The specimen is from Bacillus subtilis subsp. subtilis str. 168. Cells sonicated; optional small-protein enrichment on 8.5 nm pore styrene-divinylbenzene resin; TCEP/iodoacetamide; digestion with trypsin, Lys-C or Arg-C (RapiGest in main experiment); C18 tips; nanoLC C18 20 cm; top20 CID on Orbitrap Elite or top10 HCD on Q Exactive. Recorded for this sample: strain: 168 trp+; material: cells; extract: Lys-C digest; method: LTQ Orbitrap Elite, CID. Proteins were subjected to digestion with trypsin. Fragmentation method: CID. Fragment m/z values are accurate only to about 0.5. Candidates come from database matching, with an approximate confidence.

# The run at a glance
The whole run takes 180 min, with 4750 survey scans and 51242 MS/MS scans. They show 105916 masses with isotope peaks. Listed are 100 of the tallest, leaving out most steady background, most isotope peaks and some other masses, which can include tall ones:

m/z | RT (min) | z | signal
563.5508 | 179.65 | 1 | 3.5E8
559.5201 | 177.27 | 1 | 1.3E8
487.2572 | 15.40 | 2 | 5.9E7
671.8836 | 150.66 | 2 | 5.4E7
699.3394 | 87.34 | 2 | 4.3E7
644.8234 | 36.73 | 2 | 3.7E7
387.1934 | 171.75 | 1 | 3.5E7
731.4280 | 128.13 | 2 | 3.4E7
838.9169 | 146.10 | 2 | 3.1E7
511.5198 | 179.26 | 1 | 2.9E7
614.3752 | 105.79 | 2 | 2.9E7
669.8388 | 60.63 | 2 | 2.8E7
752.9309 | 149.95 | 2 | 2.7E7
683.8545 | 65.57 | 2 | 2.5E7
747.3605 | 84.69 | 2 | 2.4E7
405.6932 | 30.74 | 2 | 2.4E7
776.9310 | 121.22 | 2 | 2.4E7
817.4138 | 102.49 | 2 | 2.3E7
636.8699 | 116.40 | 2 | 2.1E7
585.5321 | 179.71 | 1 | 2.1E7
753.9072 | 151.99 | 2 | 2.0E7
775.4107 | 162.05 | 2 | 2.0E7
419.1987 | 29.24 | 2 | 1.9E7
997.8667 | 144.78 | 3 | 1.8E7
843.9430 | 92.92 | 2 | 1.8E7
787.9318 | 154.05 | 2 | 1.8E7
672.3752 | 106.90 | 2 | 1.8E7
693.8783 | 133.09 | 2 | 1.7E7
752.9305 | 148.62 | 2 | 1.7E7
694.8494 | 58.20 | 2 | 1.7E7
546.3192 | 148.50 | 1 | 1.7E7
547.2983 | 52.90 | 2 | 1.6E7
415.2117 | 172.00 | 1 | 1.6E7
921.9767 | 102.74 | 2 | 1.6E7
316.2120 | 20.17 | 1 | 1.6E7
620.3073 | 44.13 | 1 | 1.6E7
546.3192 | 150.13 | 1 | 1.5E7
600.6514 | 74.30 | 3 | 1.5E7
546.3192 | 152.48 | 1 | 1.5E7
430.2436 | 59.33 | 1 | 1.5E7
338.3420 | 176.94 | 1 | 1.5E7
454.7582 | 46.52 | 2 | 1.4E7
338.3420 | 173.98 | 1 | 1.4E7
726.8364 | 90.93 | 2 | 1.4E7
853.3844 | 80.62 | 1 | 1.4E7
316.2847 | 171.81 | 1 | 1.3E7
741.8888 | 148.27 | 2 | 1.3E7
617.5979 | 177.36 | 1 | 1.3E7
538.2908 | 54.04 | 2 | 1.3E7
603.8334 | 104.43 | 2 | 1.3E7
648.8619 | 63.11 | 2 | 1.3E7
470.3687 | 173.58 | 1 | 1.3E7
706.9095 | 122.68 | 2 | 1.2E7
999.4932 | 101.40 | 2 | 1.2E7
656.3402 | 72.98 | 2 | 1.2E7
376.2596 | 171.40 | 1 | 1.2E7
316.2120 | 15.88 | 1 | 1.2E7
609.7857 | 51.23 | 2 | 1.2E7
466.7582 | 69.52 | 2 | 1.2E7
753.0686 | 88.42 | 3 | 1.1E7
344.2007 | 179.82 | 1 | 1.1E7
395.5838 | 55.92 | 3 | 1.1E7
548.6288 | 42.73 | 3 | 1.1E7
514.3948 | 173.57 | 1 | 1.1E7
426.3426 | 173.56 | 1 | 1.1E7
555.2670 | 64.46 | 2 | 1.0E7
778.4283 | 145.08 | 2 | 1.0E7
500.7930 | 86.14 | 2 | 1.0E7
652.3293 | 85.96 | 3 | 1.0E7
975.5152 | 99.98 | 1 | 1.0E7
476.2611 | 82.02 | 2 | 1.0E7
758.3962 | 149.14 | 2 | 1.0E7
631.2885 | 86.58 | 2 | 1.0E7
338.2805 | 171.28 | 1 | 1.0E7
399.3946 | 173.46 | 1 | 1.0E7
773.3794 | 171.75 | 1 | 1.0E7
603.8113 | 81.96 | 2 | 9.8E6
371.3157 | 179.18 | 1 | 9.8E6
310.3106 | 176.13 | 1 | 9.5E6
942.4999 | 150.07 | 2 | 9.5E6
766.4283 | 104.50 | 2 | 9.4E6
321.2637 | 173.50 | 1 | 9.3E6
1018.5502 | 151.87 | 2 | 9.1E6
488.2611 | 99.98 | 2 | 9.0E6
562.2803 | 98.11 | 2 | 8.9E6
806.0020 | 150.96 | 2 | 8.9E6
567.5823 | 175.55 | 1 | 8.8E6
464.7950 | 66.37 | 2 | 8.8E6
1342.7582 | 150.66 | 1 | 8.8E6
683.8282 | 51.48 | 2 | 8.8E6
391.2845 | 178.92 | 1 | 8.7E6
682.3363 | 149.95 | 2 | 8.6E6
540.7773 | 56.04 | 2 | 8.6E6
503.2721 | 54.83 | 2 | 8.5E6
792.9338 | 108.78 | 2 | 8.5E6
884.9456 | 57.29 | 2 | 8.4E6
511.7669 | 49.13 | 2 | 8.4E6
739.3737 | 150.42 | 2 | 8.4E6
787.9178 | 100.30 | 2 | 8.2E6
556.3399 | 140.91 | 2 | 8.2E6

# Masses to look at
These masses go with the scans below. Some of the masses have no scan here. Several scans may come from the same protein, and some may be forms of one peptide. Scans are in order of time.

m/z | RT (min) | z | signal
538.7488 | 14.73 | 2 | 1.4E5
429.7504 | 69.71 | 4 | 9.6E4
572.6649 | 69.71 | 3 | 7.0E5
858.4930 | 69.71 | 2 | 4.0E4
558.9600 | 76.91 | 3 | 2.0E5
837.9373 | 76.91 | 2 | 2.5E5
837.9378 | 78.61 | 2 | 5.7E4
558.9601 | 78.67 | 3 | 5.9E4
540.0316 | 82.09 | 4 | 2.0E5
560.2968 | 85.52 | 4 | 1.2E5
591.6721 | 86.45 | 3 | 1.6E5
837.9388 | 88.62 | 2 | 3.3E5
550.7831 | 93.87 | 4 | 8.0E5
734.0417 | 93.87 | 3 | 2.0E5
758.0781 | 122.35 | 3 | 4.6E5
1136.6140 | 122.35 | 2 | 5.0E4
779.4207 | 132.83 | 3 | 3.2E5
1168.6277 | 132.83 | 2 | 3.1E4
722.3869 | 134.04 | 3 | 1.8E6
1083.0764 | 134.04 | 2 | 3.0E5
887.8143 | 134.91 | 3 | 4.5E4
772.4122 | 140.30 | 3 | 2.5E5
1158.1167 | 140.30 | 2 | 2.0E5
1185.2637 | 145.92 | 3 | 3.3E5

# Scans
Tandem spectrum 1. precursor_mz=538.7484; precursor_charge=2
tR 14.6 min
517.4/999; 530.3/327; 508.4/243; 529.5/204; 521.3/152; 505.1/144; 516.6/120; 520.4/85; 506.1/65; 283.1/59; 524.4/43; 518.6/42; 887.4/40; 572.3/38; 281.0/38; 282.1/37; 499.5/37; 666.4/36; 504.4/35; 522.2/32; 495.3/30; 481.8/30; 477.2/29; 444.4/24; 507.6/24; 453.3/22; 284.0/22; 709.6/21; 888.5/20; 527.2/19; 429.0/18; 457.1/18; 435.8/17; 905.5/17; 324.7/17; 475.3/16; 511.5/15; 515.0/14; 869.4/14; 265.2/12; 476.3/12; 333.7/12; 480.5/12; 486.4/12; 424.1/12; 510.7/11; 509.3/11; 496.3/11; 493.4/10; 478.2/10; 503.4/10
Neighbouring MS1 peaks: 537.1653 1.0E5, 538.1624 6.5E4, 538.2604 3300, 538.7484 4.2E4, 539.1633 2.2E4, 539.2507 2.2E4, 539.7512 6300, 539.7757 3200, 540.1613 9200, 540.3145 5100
Identified fragments: -
Call: no reliable match

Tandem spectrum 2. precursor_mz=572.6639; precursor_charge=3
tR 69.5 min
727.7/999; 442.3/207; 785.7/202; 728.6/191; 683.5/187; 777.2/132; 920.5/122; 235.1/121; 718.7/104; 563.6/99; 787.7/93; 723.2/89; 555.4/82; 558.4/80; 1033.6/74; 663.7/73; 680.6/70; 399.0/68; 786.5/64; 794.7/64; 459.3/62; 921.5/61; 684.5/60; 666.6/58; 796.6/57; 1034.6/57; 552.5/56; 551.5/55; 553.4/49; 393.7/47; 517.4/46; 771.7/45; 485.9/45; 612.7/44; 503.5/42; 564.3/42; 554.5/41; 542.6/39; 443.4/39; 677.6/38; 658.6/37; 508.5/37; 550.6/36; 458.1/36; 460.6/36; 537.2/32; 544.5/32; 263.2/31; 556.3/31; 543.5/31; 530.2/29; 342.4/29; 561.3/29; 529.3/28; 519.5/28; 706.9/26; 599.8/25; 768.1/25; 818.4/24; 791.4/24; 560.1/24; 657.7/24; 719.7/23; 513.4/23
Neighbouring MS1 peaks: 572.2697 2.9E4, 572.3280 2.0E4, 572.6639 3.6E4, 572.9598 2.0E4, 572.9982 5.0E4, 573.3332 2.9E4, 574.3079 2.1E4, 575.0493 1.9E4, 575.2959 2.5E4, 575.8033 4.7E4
Identified fragments: 513.4: y4+, 683.5: y6+ +LG, 796.6: y7+ +L, 399.0: y7++, 612.7: y11++, 727.7: y13++ +TE, 777.2: y14++ +V, 263.2: b2+ +YV, 791.4: b7+, 920.5: b8+ +E, 1033.6: b9+ +L, 517.4: b9++, 785.7: b14++, 718.7: y13-H2O++, 235.1: a2+, 684.5: y6+ 13C, 921.5: b8+ 13C, 1034.6: b9+ 13C
Call: YVTERAAELLGRPLK (0.99)
Protein: Acetate kinase (ackA, P37877)

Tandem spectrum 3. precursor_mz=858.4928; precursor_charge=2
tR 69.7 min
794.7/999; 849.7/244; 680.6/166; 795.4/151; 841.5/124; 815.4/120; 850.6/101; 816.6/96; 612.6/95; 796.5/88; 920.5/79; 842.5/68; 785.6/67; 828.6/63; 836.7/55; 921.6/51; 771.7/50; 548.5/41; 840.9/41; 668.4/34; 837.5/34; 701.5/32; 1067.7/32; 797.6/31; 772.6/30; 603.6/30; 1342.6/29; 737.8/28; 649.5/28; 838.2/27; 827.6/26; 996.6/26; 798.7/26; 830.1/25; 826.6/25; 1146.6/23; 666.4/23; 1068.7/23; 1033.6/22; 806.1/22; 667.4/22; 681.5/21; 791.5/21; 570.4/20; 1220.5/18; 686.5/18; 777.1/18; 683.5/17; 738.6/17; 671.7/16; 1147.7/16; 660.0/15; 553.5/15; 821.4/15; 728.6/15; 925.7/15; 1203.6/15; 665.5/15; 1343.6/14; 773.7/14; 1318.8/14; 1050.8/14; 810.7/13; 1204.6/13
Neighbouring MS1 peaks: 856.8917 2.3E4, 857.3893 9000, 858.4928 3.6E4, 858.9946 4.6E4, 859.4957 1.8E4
The same neutral mass as scan 2, in a different charge state and at about the same time. The peaks in common include that scan's b7+, b8+, b9+ and y11++.
Identified fragments: 996.6: y9+, 1067.7: y10+ +A, 612.6: y11++ +R, 649.5: b5+, 791.5: b7+ +AA, 920.5: b8+ +E, 1033.6: b9+ +L, 1146.6: b10+ +L, 680.6: b12++ +GR, 666.4: y6-NH3+, 1342.6: b12-NH3+, 849.7: parent-H2O++, 921.6: b8+ 13C, 1068.7: y10+ 13C, 1147.7: b10+ 13C, 1343.6: b12-NH3+ 13C
Call: YVTERAAELLGRPLK (0.99)
Protein: Acetate kinase (ackA, P37877)

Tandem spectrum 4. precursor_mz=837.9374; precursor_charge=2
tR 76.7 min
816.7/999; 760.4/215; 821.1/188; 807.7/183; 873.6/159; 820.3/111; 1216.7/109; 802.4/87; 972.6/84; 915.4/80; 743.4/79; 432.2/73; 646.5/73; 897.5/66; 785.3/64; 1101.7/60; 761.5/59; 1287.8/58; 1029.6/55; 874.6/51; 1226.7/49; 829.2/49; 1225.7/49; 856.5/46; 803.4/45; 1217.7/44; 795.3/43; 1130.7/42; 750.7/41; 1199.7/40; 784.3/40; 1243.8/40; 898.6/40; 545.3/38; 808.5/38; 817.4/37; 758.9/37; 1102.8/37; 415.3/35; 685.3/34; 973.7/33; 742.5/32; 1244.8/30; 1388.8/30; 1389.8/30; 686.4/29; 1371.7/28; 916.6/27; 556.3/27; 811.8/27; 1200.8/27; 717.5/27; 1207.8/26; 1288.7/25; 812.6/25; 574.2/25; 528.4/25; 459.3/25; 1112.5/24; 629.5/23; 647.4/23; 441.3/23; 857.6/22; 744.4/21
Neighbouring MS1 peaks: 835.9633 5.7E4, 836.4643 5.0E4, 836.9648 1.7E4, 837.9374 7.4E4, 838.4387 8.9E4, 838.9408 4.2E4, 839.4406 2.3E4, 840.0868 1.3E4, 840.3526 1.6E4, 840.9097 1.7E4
Identified fragments: 432.2: y3+ +NK(+43.01)K, 545.3: y4+ +L, 646.5: y5+ +T, 760.4: y6+ +N, 873.6: y7+ +L, 972.6: y8+ +V, 1101.7: y9+ +E, 1216.7: y10+ +D, 1287.8: y11+ +A, 1388.8: y12+ +T, 459.3: b5+, 574.2: b6+ +D, 802.4: b8+ +EV, 915.4: b9+ +L, 1029.6: b10+ +N, 1130.7: b11+ +T, 1243.8: b12+ +L, 415.3: y3-NH3+, 528.4: y4-NH3+, 742.5: y6-H2O+, 743.4: y6-NH3+, 856.5: y7-NH3+, 1199.7: y10-NH3+, 1371.7: y12-NH3+, 441.3: b5-H2O+, 556.3: b6-H2O+, 685.3: b7-H2O+, 784.3: b8-H2O+, 785.3: b8-NH3+, 897.5: b9-H2O+, 1112.5: b11-H2O+, 1225.7: b12-H2O+, 1226.7: b12-NH3+, 647.4: y5+ 13C, 744.4: y6-NH3+ 13C, 761.5: y6+ 13C, 803.4: b8+ 13C, 857.6: y7-NH3+ 13C, 874.6: y7+ 13C, 916.6: b9+ 13C, 973.7: y8+ 13C, 1102.8: y9+ 13C, 1200.8: y10-NH3+ 13C, 1217.7: y10+ 13C, 1244.8: b12+ 13C, 1288.7: y11+ 13C, 1389.8: y12+ 13C
Call: TGQTADEVLNTLNK(+43.01)K (0.90)
Protein: Acetate kinase (ackA, P37877)

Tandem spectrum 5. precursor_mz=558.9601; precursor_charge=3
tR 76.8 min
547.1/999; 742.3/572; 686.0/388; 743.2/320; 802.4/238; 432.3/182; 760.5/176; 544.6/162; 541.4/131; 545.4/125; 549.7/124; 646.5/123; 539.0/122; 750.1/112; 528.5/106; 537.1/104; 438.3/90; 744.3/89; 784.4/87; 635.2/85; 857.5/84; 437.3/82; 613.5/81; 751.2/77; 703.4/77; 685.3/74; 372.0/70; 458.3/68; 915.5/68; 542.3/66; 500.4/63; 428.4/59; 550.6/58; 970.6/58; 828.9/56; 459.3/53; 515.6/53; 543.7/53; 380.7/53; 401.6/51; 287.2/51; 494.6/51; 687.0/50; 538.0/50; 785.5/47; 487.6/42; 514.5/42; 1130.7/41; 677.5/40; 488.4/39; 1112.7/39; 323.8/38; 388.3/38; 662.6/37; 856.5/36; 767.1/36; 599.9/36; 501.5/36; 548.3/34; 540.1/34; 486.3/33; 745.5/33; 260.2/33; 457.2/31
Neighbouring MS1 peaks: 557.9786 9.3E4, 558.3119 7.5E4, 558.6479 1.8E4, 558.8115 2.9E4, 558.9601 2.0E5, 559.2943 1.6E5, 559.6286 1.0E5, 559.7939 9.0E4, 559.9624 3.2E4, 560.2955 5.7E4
The same neutral mass as scan 4, in a different charge state and at about the same time. The peaks in common include scan 4's b8+, b9+, b11+, y3+, y4+, y5+ and y6+.
Identified fragments: 432.3: y3+ +NK(+43.01)K, 545.4: y4+ +L, 646.5: y5+ +T, 323.8: y5++, 760.5: y6+ +N, 380.7: y6++, 437.3: y7++ +L, 287.2: b3+ +TGQ, 388.3: b4+ +T, 703.4: b7+ +ADE, 802.4: b8+ +V, 915.5: b9+ +L, 1130.7: b11+ +NT, 686.0: y12-H2O++, 750.1: y13-H2O++, 784.4: b8-H2O+, 613.5: b12-H2O++, 785.5: b8-H2O+ 13C
Call: TGQTADEVLNTLNK(+43.01)K (0.90)
Protein: Acetate kinase (ackA, P37877)

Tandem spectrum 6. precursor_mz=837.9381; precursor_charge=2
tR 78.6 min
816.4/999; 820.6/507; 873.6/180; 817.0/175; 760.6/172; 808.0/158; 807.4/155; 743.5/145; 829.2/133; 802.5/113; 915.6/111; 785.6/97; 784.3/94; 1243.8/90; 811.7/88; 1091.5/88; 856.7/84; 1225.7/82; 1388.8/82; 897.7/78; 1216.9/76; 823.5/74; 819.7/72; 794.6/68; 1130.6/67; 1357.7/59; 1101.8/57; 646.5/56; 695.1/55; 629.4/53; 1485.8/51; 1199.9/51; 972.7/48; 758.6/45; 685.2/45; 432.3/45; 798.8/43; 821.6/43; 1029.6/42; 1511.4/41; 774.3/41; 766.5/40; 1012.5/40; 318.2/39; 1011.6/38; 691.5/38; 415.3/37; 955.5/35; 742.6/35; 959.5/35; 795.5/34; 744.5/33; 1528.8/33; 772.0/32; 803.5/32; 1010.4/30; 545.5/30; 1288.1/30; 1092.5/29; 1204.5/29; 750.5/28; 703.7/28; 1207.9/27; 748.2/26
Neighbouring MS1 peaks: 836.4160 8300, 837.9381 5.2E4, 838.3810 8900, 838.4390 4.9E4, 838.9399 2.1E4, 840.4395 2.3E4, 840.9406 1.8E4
Same precursor as scan 4, but 2 min later. The peaks in common include scan 4's y4+, y5+, y6+, y7+, y8+, y9+, y10+ and y12+.
Identified fragments: 318.2: y2+ +K(+43.01)K, 432.3: y3+ +N, 545.5: y4+ +L, 646.5: y5+ +T, 760.6: y6+ +N, 873.6: y7+ +L, 972.7: y8+ +V, 1101.8: y9+ +E, 1216.9: y10+ +D, 1388.8: y12+ +TA, 695.1: y12++, 802.5: b8+, 915.6: b9+ +L, 1029.6: b10+ +N, 1130.6: b11+ +T, 1243.8: b12+ +L, 1357.7: b13+ +N, 1528.8: b14+ +K(+43.01), 415.3: y3-NH3+, 629.4: y5-NH3+, 742.6: y6-H2O+, 743.5: y6-NH3+, 856.7: y7-NH3+, 784.3: b8-H2O+, 785.6: b8-NH3+, 1011.6: b10-H2O+, 1012.5: b10-NH3+, 1225.7: b12-H2O+, 829.2: parent-H2O++, 744.5: y6-NH3+ 13C, 803.5: b8+ 13C
Call: TGQTADEVLNTLNK(+43.01)K (0.90)
Protein: Acetate kinase (ackA, P37877)

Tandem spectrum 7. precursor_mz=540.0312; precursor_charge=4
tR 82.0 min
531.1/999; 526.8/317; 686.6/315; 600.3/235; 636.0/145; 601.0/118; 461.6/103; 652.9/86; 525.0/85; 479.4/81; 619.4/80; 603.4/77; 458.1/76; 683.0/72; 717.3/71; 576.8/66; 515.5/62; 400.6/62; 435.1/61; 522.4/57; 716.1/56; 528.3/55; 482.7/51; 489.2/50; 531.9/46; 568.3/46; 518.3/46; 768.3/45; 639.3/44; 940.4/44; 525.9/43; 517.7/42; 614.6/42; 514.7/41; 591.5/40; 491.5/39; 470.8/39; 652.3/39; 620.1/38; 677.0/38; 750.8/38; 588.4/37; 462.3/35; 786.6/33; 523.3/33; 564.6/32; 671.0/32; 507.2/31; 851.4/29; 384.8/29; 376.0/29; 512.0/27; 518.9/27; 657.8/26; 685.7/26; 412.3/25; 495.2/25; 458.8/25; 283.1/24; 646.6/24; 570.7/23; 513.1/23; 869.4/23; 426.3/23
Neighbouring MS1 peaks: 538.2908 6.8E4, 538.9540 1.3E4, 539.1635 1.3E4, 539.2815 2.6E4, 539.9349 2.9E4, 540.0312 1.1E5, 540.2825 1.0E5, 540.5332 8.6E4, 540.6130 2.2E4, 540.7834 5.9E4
Identified fragments: 479.4: y8++, 600.3: y10++ +LE, 636.0: y11++ +A, 686.6: y12++ +T, 525.0: y14+++ +AE, 601.0: b11++
Call: EGNERAETALEVFASRIHK (0.99)
Protein: Acetate kinase (ackA, P37877)

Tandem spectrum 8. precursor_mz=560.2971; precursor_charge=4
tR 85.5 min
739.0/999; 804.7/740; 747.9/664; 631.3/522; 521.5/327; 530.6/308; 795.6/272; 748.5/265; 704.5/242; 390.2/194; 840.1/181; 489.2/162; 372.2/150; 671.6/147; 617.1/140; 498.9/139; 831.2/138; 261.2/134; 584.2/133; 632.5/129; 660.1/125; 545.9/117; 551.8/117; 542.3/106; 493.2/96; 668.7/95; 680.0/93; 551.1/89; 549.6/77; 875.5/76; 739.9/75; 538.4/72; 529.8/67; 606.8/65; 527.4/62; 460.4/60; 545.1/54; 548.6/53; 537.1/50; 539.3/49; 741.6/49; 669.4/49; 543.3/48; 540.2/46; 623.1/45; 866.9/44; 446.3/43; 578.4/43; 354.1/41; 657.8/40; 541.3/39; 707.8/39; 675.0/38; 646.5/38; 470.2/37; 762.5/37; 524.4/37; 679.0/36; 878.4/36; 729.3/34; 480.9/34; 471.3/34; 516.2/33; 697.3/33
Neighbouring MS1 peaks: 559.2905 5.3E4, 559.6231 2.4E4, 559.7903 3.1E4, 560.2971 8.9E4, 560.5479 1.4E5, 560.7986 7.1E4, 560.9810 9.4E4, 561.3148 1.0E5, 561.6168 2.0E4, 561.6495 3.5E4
Identified fragments: 261.2: y3+ +GGK, 390.2: y4+ +E, 489.2: y5+ +V, 631.3: y7+ +AA, 704.5: b13++, 747.9: b14++ +S, 804.7: b15++ +I, 840.1: b16++ +A, 875.5: b17++ +A, 584.2: b17+++, 617.1: b18+++ +V, 372.2: y4-H2O+, 542.3: y6-H2O+, 739.0: b14-H2O++, 795.6: b15-H2O++, 660.1: b12-H2O++ or b19+++, 632.5: y7+ 13C
Call: DLRLISC(+57.02)HLGNGASIAAVEGGK (0.99)
Protein: Acetate kinase (ackA, P37877)

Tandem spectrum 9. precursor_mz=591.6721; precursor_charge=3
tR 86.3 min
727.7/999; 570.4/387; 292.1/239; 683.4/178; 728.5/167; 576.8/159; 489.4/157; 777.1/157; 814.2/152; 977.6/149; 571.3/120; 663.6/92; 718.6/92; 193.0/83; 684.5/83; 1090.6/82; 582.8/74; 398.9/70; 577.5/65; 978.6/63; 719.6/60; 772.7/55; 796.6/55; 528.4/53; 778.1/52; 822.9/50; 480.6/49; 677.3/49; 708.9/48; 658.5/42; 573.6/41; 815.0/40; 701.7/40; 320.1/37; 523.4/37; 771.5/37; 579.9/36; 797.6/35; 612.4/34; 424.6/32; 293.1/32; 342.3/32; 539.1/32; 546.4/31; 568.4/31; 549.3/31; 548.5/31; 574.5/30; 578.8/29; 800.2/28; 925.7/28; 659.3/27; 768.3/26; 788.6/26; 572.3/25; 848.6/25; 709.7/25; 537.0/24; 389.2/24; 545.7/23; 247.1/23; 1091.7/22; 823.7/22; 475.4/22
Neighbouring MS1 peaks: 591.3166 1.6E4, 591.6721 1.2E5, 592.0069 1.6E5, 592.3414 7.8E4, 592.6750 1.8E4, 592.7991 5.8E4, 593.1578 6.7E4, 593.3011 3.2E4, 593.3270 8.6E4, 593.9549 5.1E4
Compared with scan 3, this peptide measures about 57.02 Da heavier. Recurring here: scan 3's y11++. Shifted by that mass, divided by the ion's charge: that scan's b8+ to 977.6, b9+ to 1090.6, b12++ to 708.9.
Identified fragments: 570.4: y5+, 683.4: y6+ +L, 796.6: y7+ +L, 398.9: y7++, 925.7: y8+ +E, 612.4: y11++ +RAA, 727.7: y13++ +TE, 777.1: y14++ +V, 320.1: b2+ +(+57.02)-YV, 977.6: b8+, 489.4: b8++, 1090.6: b9+ +L, 545.7: b9++, 708.9: b12++ +LGR, 814.2: b14++ +PL, 718.6: y13-H2O++, 193.0: a1+, 292.1: a2+, 571.3: y5+ 13C, 684.5: y6+ 13C, 797.6: y7+ 13C, 1091.7: b9+ 13C
Call: (+57.02)-YVTERAAELLGRPLK (0.70); other (0.30)
Protein: Acetate kinase (ackA, P37877), if the peptide is right

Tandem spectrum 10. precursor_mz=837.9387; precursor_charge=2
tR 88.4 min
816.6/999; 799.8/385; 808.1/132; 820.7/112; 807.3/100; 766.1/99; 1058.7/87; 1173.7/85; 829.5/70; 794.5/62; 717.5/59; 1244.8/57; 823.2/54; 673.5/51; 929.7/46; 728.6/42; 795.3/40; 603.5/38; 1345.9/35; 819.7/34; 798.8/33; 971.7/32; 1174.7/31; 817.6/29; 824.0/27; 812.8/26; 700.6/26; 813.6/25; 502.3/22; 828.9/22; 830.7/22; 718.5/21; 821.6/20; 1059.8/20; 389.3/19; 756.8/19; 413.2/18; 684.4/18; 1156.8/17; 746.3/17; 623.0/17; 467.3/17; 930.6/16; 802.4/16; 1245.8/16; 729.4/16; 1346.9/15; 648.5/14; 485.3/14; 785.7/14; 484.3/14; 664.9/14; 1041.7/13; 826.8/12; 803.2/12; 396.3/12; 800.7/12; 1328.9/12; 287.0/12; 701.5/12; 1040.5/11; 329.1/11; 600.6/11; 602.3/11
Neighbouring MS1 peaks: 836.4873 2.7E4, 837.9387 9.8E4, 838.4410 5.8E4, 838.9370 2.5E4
Identified fragments: 389.3: y3+ +NKK, 603.5: y5+ +TL, 717.5: y6+ +N, 929.7: y8+ +VL, 1058.7: y9+ +E, 1173.7: y10+ +D, 1244.8: y11+ +A, 1345.9: y12+ +T, 673.5: y12++, 766.1: y14++ +GQ, 746.3: b7+, 700.6: y6-NH3+, 728.6: y13-H2O++, 701.5: y6-NH3+ 13C, 718.5: y6+ 13C, 930.6: y8+ 13C, 1059.8: y9+ 13C, 1174.7: y10+ 13C, 1245.8: y11+ 13C, 1346.9: y12+ 13C
Call: (+43.01)-TGQTADEVLNTLNKK (0.85); other (0.15)
Protein: Acetate kinase (ackA, P37877)

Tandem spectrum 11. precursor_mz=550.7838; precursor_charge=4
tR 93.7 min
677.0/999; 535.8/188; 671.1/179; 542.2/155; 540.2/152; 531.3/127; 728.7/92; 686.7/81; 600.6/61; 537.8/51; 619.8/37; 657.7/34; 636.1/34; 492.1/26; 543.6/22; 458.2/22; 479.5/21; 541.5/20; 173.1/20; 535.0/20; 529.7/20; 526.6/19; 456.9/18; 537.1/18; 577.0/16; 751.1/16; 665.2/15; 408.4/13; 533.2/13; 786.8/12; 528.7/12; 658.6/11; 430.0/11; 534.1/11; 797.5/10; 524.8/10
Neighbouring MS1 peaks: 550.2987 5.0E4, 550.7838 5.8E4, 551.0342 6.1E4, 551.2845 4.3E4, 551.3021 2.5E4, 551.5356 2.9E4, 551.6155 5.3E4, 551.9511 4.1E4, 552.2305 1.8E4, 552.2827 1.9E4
Compared with scan 7, the neutral mass is about 43.01 Da heavier. The peaks in common include scan 7's y8++, y10++, y11++ and y12++.
Identified fragments: 479.5: y8++, 600.6: y10++ +LE, 636.1: y11++ +A, 686.7: y12++ +T, 458.2: y12+++, 619.8: y16+++, 657.7: y17+++ +N, 677.0: y18+++ +G, 173.1: b1+ +(+43.01)-E, 535.0: y9-H2O++, 492.1: b9-H2O++
Call: (+43.01)-EGNERAETALEVFASRIHK (0.80); other (0.20)
Protein: Acetate kinase (ackA, P37877), if the peptide is right

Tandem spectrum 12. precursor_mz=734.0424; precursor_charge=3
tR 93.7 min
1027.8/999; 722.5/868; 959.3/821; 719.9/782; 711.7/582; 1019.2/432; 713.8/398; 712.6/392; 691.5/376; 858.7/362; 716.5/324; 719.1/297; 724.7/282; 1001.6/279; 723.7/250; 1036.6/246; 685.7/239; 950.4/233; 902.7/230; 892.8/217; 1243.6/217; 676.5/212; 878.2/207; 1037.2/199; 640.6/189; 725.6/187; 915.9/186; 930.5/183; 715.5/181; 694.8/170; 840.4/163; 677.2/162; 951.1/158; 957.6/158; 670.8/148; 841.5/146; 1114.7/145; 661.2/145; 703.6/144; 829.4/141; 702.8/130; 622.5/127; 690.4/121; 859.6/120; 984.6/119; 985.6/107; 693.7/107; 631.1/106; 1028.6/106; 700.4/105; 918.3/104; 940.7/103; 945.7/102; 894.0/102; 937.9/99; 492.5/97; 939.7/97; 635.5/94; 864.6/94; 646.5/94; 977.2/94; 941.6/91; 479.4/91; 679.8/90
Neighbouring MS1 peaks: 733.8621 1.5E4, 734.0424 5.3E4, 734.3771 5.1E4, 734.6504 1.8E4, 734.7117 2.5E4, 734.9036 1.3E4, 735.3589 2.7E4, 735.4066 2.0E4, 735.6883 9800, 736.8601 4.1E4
Identified fragments: 640.6: y5+, 711.7: y6+ +A, 858.7: y7+ +F, 957.6: y8+ +V, 864.6: y15++, 700.4: b6+, 829.4: b7+ +E, 930.5: b8+ +T, 1001.6: b9+ +A, 1114.7: b10+ +L, 1243.6: b11+ +E, 902.7: b16++, 959.3: b17++ +I, 1027.8: b18++ +H, 939.7: y8-H2O+, 940.7: y8-NH3+, 622.5: b11++ or y5-H2O+, 859.6: y7+ 13C
Call: (+43.01)-EGNERAETALEVFASRIHK (0.75); other (0.25)
Protein: Acetate kinase (ackA, P37877), if the peptide is right

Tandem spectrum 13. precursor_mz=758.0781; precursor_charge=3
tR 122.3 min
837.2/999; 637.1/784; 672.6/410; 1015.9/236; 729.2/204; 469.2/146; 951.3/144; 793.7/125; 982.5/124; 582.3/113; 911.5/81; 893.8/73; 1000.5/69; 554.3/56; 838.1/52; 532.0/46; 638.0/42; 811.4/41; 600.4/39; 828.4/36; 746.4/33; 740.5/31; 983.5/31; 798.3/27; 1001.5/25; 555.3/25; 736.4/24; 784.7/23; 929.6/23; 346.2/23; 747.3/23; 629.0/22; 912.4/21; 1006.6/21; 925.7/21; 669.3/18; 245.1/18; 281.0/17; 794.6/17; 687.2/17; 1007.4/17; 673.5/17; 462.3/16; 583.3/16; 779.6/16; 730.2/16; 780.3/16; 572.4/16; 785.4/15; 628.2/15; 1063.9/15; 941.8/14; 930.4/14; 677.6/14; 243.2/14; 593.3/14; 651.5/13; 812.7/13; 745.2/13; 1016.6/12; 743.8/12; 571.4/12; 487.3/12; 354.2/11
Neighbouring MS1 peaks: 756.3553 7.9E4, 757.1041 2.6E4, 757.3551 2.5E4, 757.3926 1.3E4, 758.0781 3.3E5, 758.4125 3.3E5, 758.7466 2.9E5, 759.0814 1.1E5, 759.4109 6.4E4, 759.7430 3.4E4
Identified fragments: 811.4: y8+, 925.7: y9+ +N, 532.0: y10++ +H, 637.1: y12++ +PL, 672.6: y13++ +A, 729.2: y14++ +L, 793.7: y15++ +E, 837.2: y16++ +S, 893.8: y17++ +I, 951.3: y18++ +D, 1015.9: y19++ +E, 600.4: b5+, 929.6: b8+ +SEL, 1000.5: b9+ +A, 469.2: b4-H2O+, 582.3: b5-H2O+, 798.3: b7-H2O+, 911.5: b8-H2O+, 982.5: b9-H2O+, 583.3: b5-H2O+ 13C, 912.4: b8-H2O+ 13C, 930.4: b8+ 13C, 983.5: b9-H2O+ 13C, 1001.5: b9+ 13C
Call: EIEDISELAPLHNPANIVGIK (0.99)
Protein: Acetate kinase (ackA, P37877)

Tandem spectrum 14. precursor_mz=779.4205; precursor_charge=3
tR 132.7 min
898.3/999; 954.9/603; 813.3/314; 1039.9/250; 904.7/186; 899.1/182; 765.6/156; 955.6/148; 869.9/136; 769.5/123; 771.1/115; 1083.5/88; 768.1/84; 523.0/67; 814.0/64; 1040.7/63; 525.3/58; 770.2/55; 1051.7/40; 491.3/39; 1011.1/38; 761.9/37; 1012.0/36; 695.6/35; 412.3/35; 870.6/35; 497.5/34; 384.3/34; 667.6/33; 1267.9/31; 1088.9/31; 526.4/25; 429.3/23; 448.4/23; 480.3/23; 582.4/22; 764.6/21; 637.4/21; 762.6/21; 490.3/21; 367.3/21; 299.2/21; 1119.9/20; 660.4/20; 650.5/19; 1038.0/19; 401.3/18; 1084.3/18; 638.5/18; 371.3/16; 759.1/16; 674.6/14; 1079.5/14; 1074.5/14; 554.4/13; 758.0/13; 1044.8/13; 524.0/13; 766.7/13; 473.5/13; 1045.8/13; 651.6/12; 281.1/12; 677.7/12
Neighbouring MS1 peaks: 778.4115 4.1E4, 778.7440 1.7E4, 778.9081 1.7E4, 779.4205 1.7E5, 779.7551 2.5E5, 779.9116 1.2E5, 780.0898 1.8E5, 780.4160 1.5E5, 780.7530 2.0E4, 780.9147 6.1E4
Identified fragments: 448.4: y4+, 660.4: y6+ +IV, 523.0: y9++ +LRD, 769.5: y14++, 813.3: y15++ +S, 869.9: y16++ +I, 898.3: y17++ +G, 954.9: y18++ +L, 1011.1: y19++ +L, 1039.9: y20++ +G, 1083.5: y21++ +S, 429.3: b4+, 299.2: b3-NH3+, 412.3: b4-NH3+, 525.3: b5-NH3+, 526.4: b5-NH3+ 13C
Call: (+43.01)-KSGLLGISGFSSDLRDIVEATK (0.60); K(+43.01)SGLLGISGFSSDLRDIVEATK (0.30)
The site of the modification is ambiguous.
Protein: Acetate kinase (ackA, P37877)

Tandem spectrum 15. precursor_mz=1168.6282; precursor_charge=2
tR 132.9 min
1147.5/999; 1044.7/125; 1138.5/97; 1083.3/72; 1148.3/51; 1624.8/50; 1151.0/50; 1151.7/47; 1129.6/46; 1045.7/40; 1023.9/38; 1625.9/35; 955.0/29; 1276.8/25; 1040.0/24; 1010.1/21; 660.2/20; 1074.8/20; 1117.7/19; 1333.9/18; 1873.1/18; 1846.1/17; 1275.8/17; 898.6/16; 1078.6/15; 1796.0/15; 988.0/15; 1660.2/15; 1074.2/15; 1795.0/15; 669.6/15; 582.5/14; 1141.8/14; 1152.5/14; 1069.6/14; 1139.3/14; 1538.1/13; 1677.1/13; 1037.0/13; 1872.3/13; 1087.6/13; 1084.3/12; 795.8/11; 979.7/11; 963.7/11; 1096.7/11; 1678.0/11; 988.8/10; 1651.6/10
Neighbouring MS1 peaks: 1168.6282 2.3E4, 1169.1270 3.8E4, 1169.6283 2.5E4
Identified fragments: 660.2: y6+, 1044.7: y9+ +LRD, 1624.8: y15+, 955.0: y18++ +LGI, 1040.0: y20++ +GL, 1083.3: y21++ +S, 1045.7: y9+ 13C, 1625.9: y15+ 13C
Call: (+43.01)-KSGLLGISGFSSDLRDIVEATK (0.25); K(+43.01)SGLLGISGFSSDLRDIVEATK (0.10); other (0.65)
The site of the modification is ambiguous.
Protein: Acetate kinase (ackA, P37877), if the peptide is right

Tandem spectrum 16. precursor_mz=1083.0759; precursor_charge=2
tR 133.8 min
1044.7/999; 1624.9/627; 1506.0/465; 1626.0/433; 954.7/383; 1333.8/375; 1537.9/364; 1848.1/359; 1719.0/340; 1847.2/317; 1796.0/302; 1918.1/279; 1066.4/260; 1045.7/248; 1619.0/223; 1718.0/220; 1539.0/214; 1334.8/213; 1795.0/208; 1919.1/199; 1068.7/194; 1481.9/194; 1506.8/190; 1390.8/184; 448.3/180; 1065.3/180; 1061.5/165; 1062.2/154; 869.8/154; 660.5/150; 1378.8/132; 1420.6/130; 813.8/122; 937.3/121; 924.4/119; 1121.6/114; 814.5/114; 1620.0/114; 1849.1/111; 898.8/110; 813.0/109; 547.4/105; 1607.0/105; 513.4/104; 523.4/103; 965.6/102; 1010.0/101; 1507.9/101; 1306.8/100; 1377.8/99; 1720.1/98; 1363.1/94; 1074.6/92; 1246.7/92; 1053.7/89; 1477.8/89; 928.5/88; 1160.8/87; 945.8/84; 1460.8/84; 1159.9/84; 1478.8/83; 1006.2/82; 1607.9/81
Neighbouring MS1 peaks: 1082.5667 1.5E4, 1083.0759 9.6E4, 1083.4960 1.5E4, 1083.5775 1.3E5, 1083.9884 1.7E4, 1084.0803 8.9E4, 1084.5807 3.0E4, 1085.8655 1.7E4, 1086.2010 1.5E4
Identified fragments: 448.3: y4+, 547.4: y5+ +V, 660.5: y6+ +I, 1044.7: y9+ +LRD, 1246.7: y11+ +SD, 1333.8: y12+ +S, 1537.9: y14+ +GF, 1624.9: y15+ +S, 813.0: y15++, 1795.0: y17+ +GI, 954.7: y18++ +L, 1121.6: b12+, 1390.8: b14+ +LR, 1506.0: b15+ +D, 1619.0: b16+ +I, 1718.0: b17+ +V, 1847.2: b18+ +E, 1918.1: b19+ +A, 523.4: b6-H2O+, 814.5: b9-H2O+, 513.4: a6+, 1477.8: a15+, 1045.7: y9+ 13C, 1334.8: y12+ 13C, 1506.8: b15+ 13C, 1539.0: y14+ 13C, 1620.0: b16+ 13C, 1626.0: y15+ 13C, 1848.1: b18+ 13C, 1919.1: b19+ 13C
Call: SGLLGISGFSSDLRDIVEATK (0.99)
Protein: Acetate kinase (ackA, P37877)

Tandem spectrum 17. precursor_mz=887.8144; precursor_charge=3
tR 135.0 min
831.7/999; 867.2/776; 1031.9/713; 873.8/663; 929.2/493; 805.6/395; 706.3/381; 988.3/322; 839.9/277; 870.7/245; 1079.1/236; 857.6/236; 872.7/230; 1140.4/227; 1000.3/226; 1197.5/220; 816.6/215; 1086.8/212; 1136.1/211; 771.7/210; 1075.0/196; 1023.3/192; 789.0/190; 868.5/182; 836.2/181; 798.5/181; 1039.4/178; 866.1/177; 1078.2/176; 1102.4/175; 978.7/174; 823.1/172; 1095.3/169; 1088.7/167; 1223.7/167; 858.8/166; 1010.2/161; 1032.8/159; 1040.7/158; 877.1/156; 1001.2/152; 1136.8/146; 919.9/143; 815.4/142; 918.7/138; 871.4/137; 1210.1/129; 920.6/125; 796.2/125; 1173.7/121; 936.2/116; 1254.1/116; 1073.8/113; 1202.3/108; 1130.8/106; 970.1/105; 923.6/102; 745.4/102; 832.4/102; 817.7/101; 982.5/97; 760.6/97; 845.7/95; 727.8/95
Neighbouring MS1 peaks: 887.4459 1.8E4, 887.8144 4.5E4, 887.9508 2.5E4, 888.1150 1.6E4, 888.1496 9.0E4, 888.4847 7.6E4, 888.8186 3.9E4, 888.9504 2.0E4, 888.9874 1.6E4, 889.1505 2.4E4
Identified fragments: 706.3: y6+, 805.6: y7+ +V, 918.7: y8+ +I, 831.7: y15++, 867.2: y16++ +A, 923.6: y17++ +L, 988.3: y18++ +E, 1031.9: y19++ +S, 1210.1: y22++ +EDI, 1000.3: b9+, 815.4: b15++, 978.7: b18++ +NIV, 929.2: b17++ or b8+, 1001.2: b9+ 13C
Call: EIEDISELAPLHNPANIVGIK(+43.01)AFK (0.35); other (0.65)
Protein: Acetate kinase (ackA, P37877), if the peptide is right

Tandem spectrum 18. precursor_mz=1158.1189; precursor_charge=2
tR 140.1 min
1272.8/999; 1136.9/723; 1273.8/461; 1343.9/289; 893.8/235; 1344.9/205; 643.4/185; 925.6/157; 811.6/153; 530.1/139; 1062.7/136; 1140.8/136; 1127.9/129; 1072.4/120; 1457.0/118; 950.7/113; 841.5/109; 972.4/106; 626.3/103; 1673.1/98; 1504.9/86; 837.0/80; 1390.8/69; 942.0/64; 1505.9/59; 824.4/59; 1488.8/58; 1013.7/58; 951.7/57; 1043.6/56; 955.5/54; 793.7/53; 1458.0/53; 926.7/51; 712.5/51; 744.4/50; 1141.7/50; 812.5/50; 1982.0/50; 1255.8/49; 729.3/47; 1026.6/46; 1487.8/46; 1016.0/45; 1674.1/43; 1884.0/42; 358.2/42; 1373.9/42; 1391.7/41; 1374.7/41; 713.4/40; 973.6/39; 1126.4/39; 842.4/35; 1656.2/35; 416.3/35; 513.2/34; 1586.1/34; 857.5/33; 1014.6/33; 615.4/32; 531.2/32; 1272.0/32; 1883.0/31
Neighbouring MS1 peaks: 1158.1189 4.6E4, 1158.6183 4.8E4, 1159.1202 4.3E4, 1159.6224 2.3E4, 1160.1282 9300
Compared with scan 13, this peptide measures about 43.01 Da heavier. Recurring here: scan 13's y8+, y9+, y14++ and y17++. Moved by the same mass: that scan's b8+ to 972.4, b9+ to 1043.6.
Identified fragments: 416.3: y4+, 811.6: y8+, 925.6: y9+ +N, 1062.7: y10+ +H, 1272.8: y12+ +PL, 1343.9: y13+ +A, 1457.0: y14+ +L, 729.3: y14++, 1586.1: y15+ +E, 1673.1: y16+ +S, 893.8: y17++ +I, 1072.4: y20++ +IED, 530.1: b4+, 972.4: b8+, 1043.6: b9+ +A, 1140.8: b10+ +P, 1390.8: b12+ +LH, 1504.9: b13+ +N, 950.7: b17++, 1255.8: y12-NH3+, 712.5: b6-H2O+, 841.5: b7-H2O+, 1487.8: b13-NH3+, 1982.0: b18-NH3+, 615.4: a5+, 626.3: b5-NH3+ or y6-NH3+, 643.4: b5+ or y6+, 837.0: y16++ or b15++, 531.2: b4+ 13C, 812.5: y8+ 13C, 842.4: b7-H2O+ 13C, 926.7: y9+ 13C, 973.6: b8+ 13C, 1141.7: b10+ 13C, 1273.8: y12+ 13C, 1344.9: y13+ 13C, 1391.7: b12+ 13C, 1458.0: y14+ 13C, 1505.9: b13+ 13C, 1674.1: y16+ 13C
Call: (+43.01)-EIEDISELAPLHNPANIVGIK (0.85); other (0.15)
Protein: Acetate kinase (ackA, P37877)

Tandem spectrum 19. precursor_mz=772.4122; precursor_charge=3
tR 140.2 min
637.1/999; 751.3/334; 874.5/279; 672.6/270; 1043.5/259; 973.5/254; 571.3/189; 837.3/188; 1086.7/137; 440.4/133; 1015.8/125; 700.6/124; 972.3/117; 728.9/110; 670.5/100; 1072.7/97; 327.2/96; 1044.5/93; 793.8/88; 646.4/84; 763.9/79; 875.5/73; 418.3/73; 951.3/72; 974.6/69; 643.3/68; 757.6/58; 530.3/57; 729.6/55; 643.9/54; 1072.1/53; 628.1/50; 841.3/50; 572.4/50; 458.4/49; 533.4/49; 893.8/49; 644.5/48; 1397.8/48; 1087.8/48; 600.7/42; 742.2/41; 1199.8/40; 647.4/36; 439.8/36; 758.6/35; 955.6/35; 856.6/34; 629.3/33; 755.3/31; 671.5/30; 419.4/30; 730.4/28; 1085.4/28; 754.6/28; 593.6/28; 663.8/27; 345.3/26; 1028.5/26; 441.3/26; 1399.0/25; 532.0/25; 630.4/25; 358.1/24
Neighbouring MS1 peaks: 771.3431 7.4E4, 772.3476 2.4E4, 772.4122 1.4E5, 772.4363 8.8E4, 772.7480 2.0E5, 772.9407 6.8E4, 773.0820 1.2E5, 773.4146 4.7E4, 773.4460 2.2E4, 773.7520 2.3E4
Same neutral mass as scan 18, at another charge and at about the same time. The peaks in common include scan 18's b4+, b8+, b9+, y14++ and y20++.
Identified fragments: 532.0: y10++, 637.1: y12++ +PL, 672.6: y13++ +A, 728.9: y14++ +L, 793.8: y15++ +E, 1015.8: y19++, 1072.1: y20++ +I, 530.3: b4+, 972.3: b8+, 1043.5: b9+ +A, 1028.5: b19++, 841.3: b7-H2O+, 837.3: y16++ or b15++, 1044.5: b9+ 13C
Call: (+43.01)-EIEDISELAPLHNPANIVGIK (0.90)
Protein: Acetate kinase (ackA, P37877)

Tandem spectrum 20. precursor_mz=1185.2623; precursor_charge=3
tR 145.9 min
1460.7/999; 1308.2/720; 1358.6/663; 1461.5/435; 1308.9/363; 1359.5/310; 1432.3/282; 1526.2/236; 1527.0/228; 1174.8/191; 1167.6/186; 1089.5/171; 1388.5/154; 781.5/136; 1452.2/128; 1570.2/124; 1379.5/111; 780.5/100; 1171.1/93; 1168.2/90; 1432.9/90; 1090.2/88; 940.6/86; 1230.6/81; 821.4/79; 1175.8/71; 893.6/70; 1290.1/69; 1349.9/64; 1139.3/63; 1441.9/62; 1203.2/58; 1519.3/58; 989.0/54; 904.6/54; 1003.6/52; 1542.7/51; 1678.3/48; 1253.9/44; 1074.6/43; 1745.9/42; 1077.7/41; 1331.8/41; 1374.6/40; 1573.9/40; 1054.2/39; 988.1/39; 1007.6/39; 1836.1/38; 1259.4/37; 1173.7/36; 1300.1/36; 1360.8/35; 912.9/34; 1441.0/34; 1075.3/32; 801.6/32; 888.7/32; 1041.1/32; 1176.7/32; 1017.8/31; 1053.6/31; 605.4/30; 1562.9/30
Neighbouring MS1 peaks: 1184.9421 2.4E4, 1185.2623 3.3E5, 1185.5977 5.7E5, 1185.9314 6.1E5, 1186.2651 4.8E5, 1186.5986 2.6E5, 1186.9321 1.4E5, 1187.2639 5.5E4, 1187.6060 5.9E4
Identified fragments: 780.5: y6+, 893.6: y7+ +I, 1077.7: y9+ +AL, 1174.8: y10+ +P, 1573.9: y14+, 988.1: y18++, 1089.5: y20++ +AM, 1259.4: y24++, 1308.2: y25++ +P, 1358.6: y26++ +T, 1460.7: y28++ +GF, 1526.2: y29++ +M, 1017.8: y29+++, 940.6: b9+, 1175.8: y10+ 13C
Call: SIDTSMGFTPLAGVAMGTRSGNIDPALIPYIMEK (0.90)
Protein: Acetate kinase (ackA, P37877)

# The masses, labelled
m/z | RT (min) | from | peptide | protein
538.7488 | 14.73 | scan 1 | no label | -
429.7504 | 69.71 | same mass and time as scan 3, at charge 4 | YVTERAAELLGRPLK | ackA
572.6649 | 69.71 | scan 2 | YVTERAAELLGRPLK | ackA
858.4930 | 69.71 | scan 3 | YVTERAAELLGRPLK | ackA
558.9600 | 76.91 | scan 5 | TGQTADEVLNTLNK(+43.01)K | ackA
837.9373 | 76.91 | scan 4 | TGQTADEVLNTLNK(+43.01)K | ackA
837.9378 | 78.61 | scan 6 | TGQTADEVLNTLNK(+43.01)K | ackA
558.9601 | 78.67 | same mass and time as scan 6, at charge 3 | TGQTADEVLNTLNK(+43.01)K | ackA
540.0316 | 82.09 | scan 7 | EGNERAETALEVFASRIHK | ackA
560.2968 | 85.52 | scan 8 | DLRLISC(+57.02)HLGNGASIAAVEGGK | ackA
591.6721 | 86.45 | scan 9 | (+57.02)-YVTERAAELLGRPLK (uncertain) | ackA, if the peptide is right
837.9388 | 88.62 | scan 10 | (+43.01)-TGQTADEVLNTLNKK | ackA
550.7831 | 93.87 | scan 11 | (+43.01)-EGNERAETALEVFASRIHK (uncertain) | ackA, if the peptide is right
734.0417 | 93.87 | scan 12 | (+43.01)-EGNERAETALEVFASRIHK (uncertain) | ackA, if the peptide is right
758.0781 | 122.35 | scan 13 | EIEDISELAPLHNPANIVGIK | ackA
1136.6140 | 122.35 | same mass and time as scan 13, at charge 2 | EIEDISELAPLHNPANIVGIK | ackA
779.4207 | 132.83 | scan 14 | (+43.01)-KSGLLGISGFSSDLRDIVEATK (site uncertain) | ackA
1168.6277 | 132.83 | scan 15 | (+43.01)-KSGLLGISGFSSDLRDIVEATK (only a guess) | ackA, if the peptide is right
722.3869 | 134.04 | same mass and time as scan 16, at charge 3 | SGLLGISGFSSDLRDIVEATK | ackA
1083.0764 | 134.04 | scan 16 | SGLLGISGFSSDLRDIVEATK | ackA
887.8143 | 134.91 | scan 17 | EIEDISELAPLHNPANIVGIK(+43.01)AFK (only a guess) | ackA, if the peptide is right
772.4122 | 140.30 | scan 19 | (+43.01)-EIEDISELAPLHNPANIVGIK | ackA
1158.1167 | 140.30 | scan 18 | (+43.01)-EIEDISELAPLHNPANIVGIK | ackA
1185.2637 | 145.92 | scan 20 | SIDTSMGFTPLAGVAMGTRSGNIDPALIPYIMEK | ackA

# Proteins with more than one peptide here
- Scans 2, 3, 4, 5, 6, 7, 8, 10, 13, 14, 16, 18, 19 and 20: 8 peptides of Acetate kinase (ackA, P37877). These scans cover residues 110-130 and 184-309 of its 395 residues. Scans 9, 11, 12, 15 and 17 may belong here too.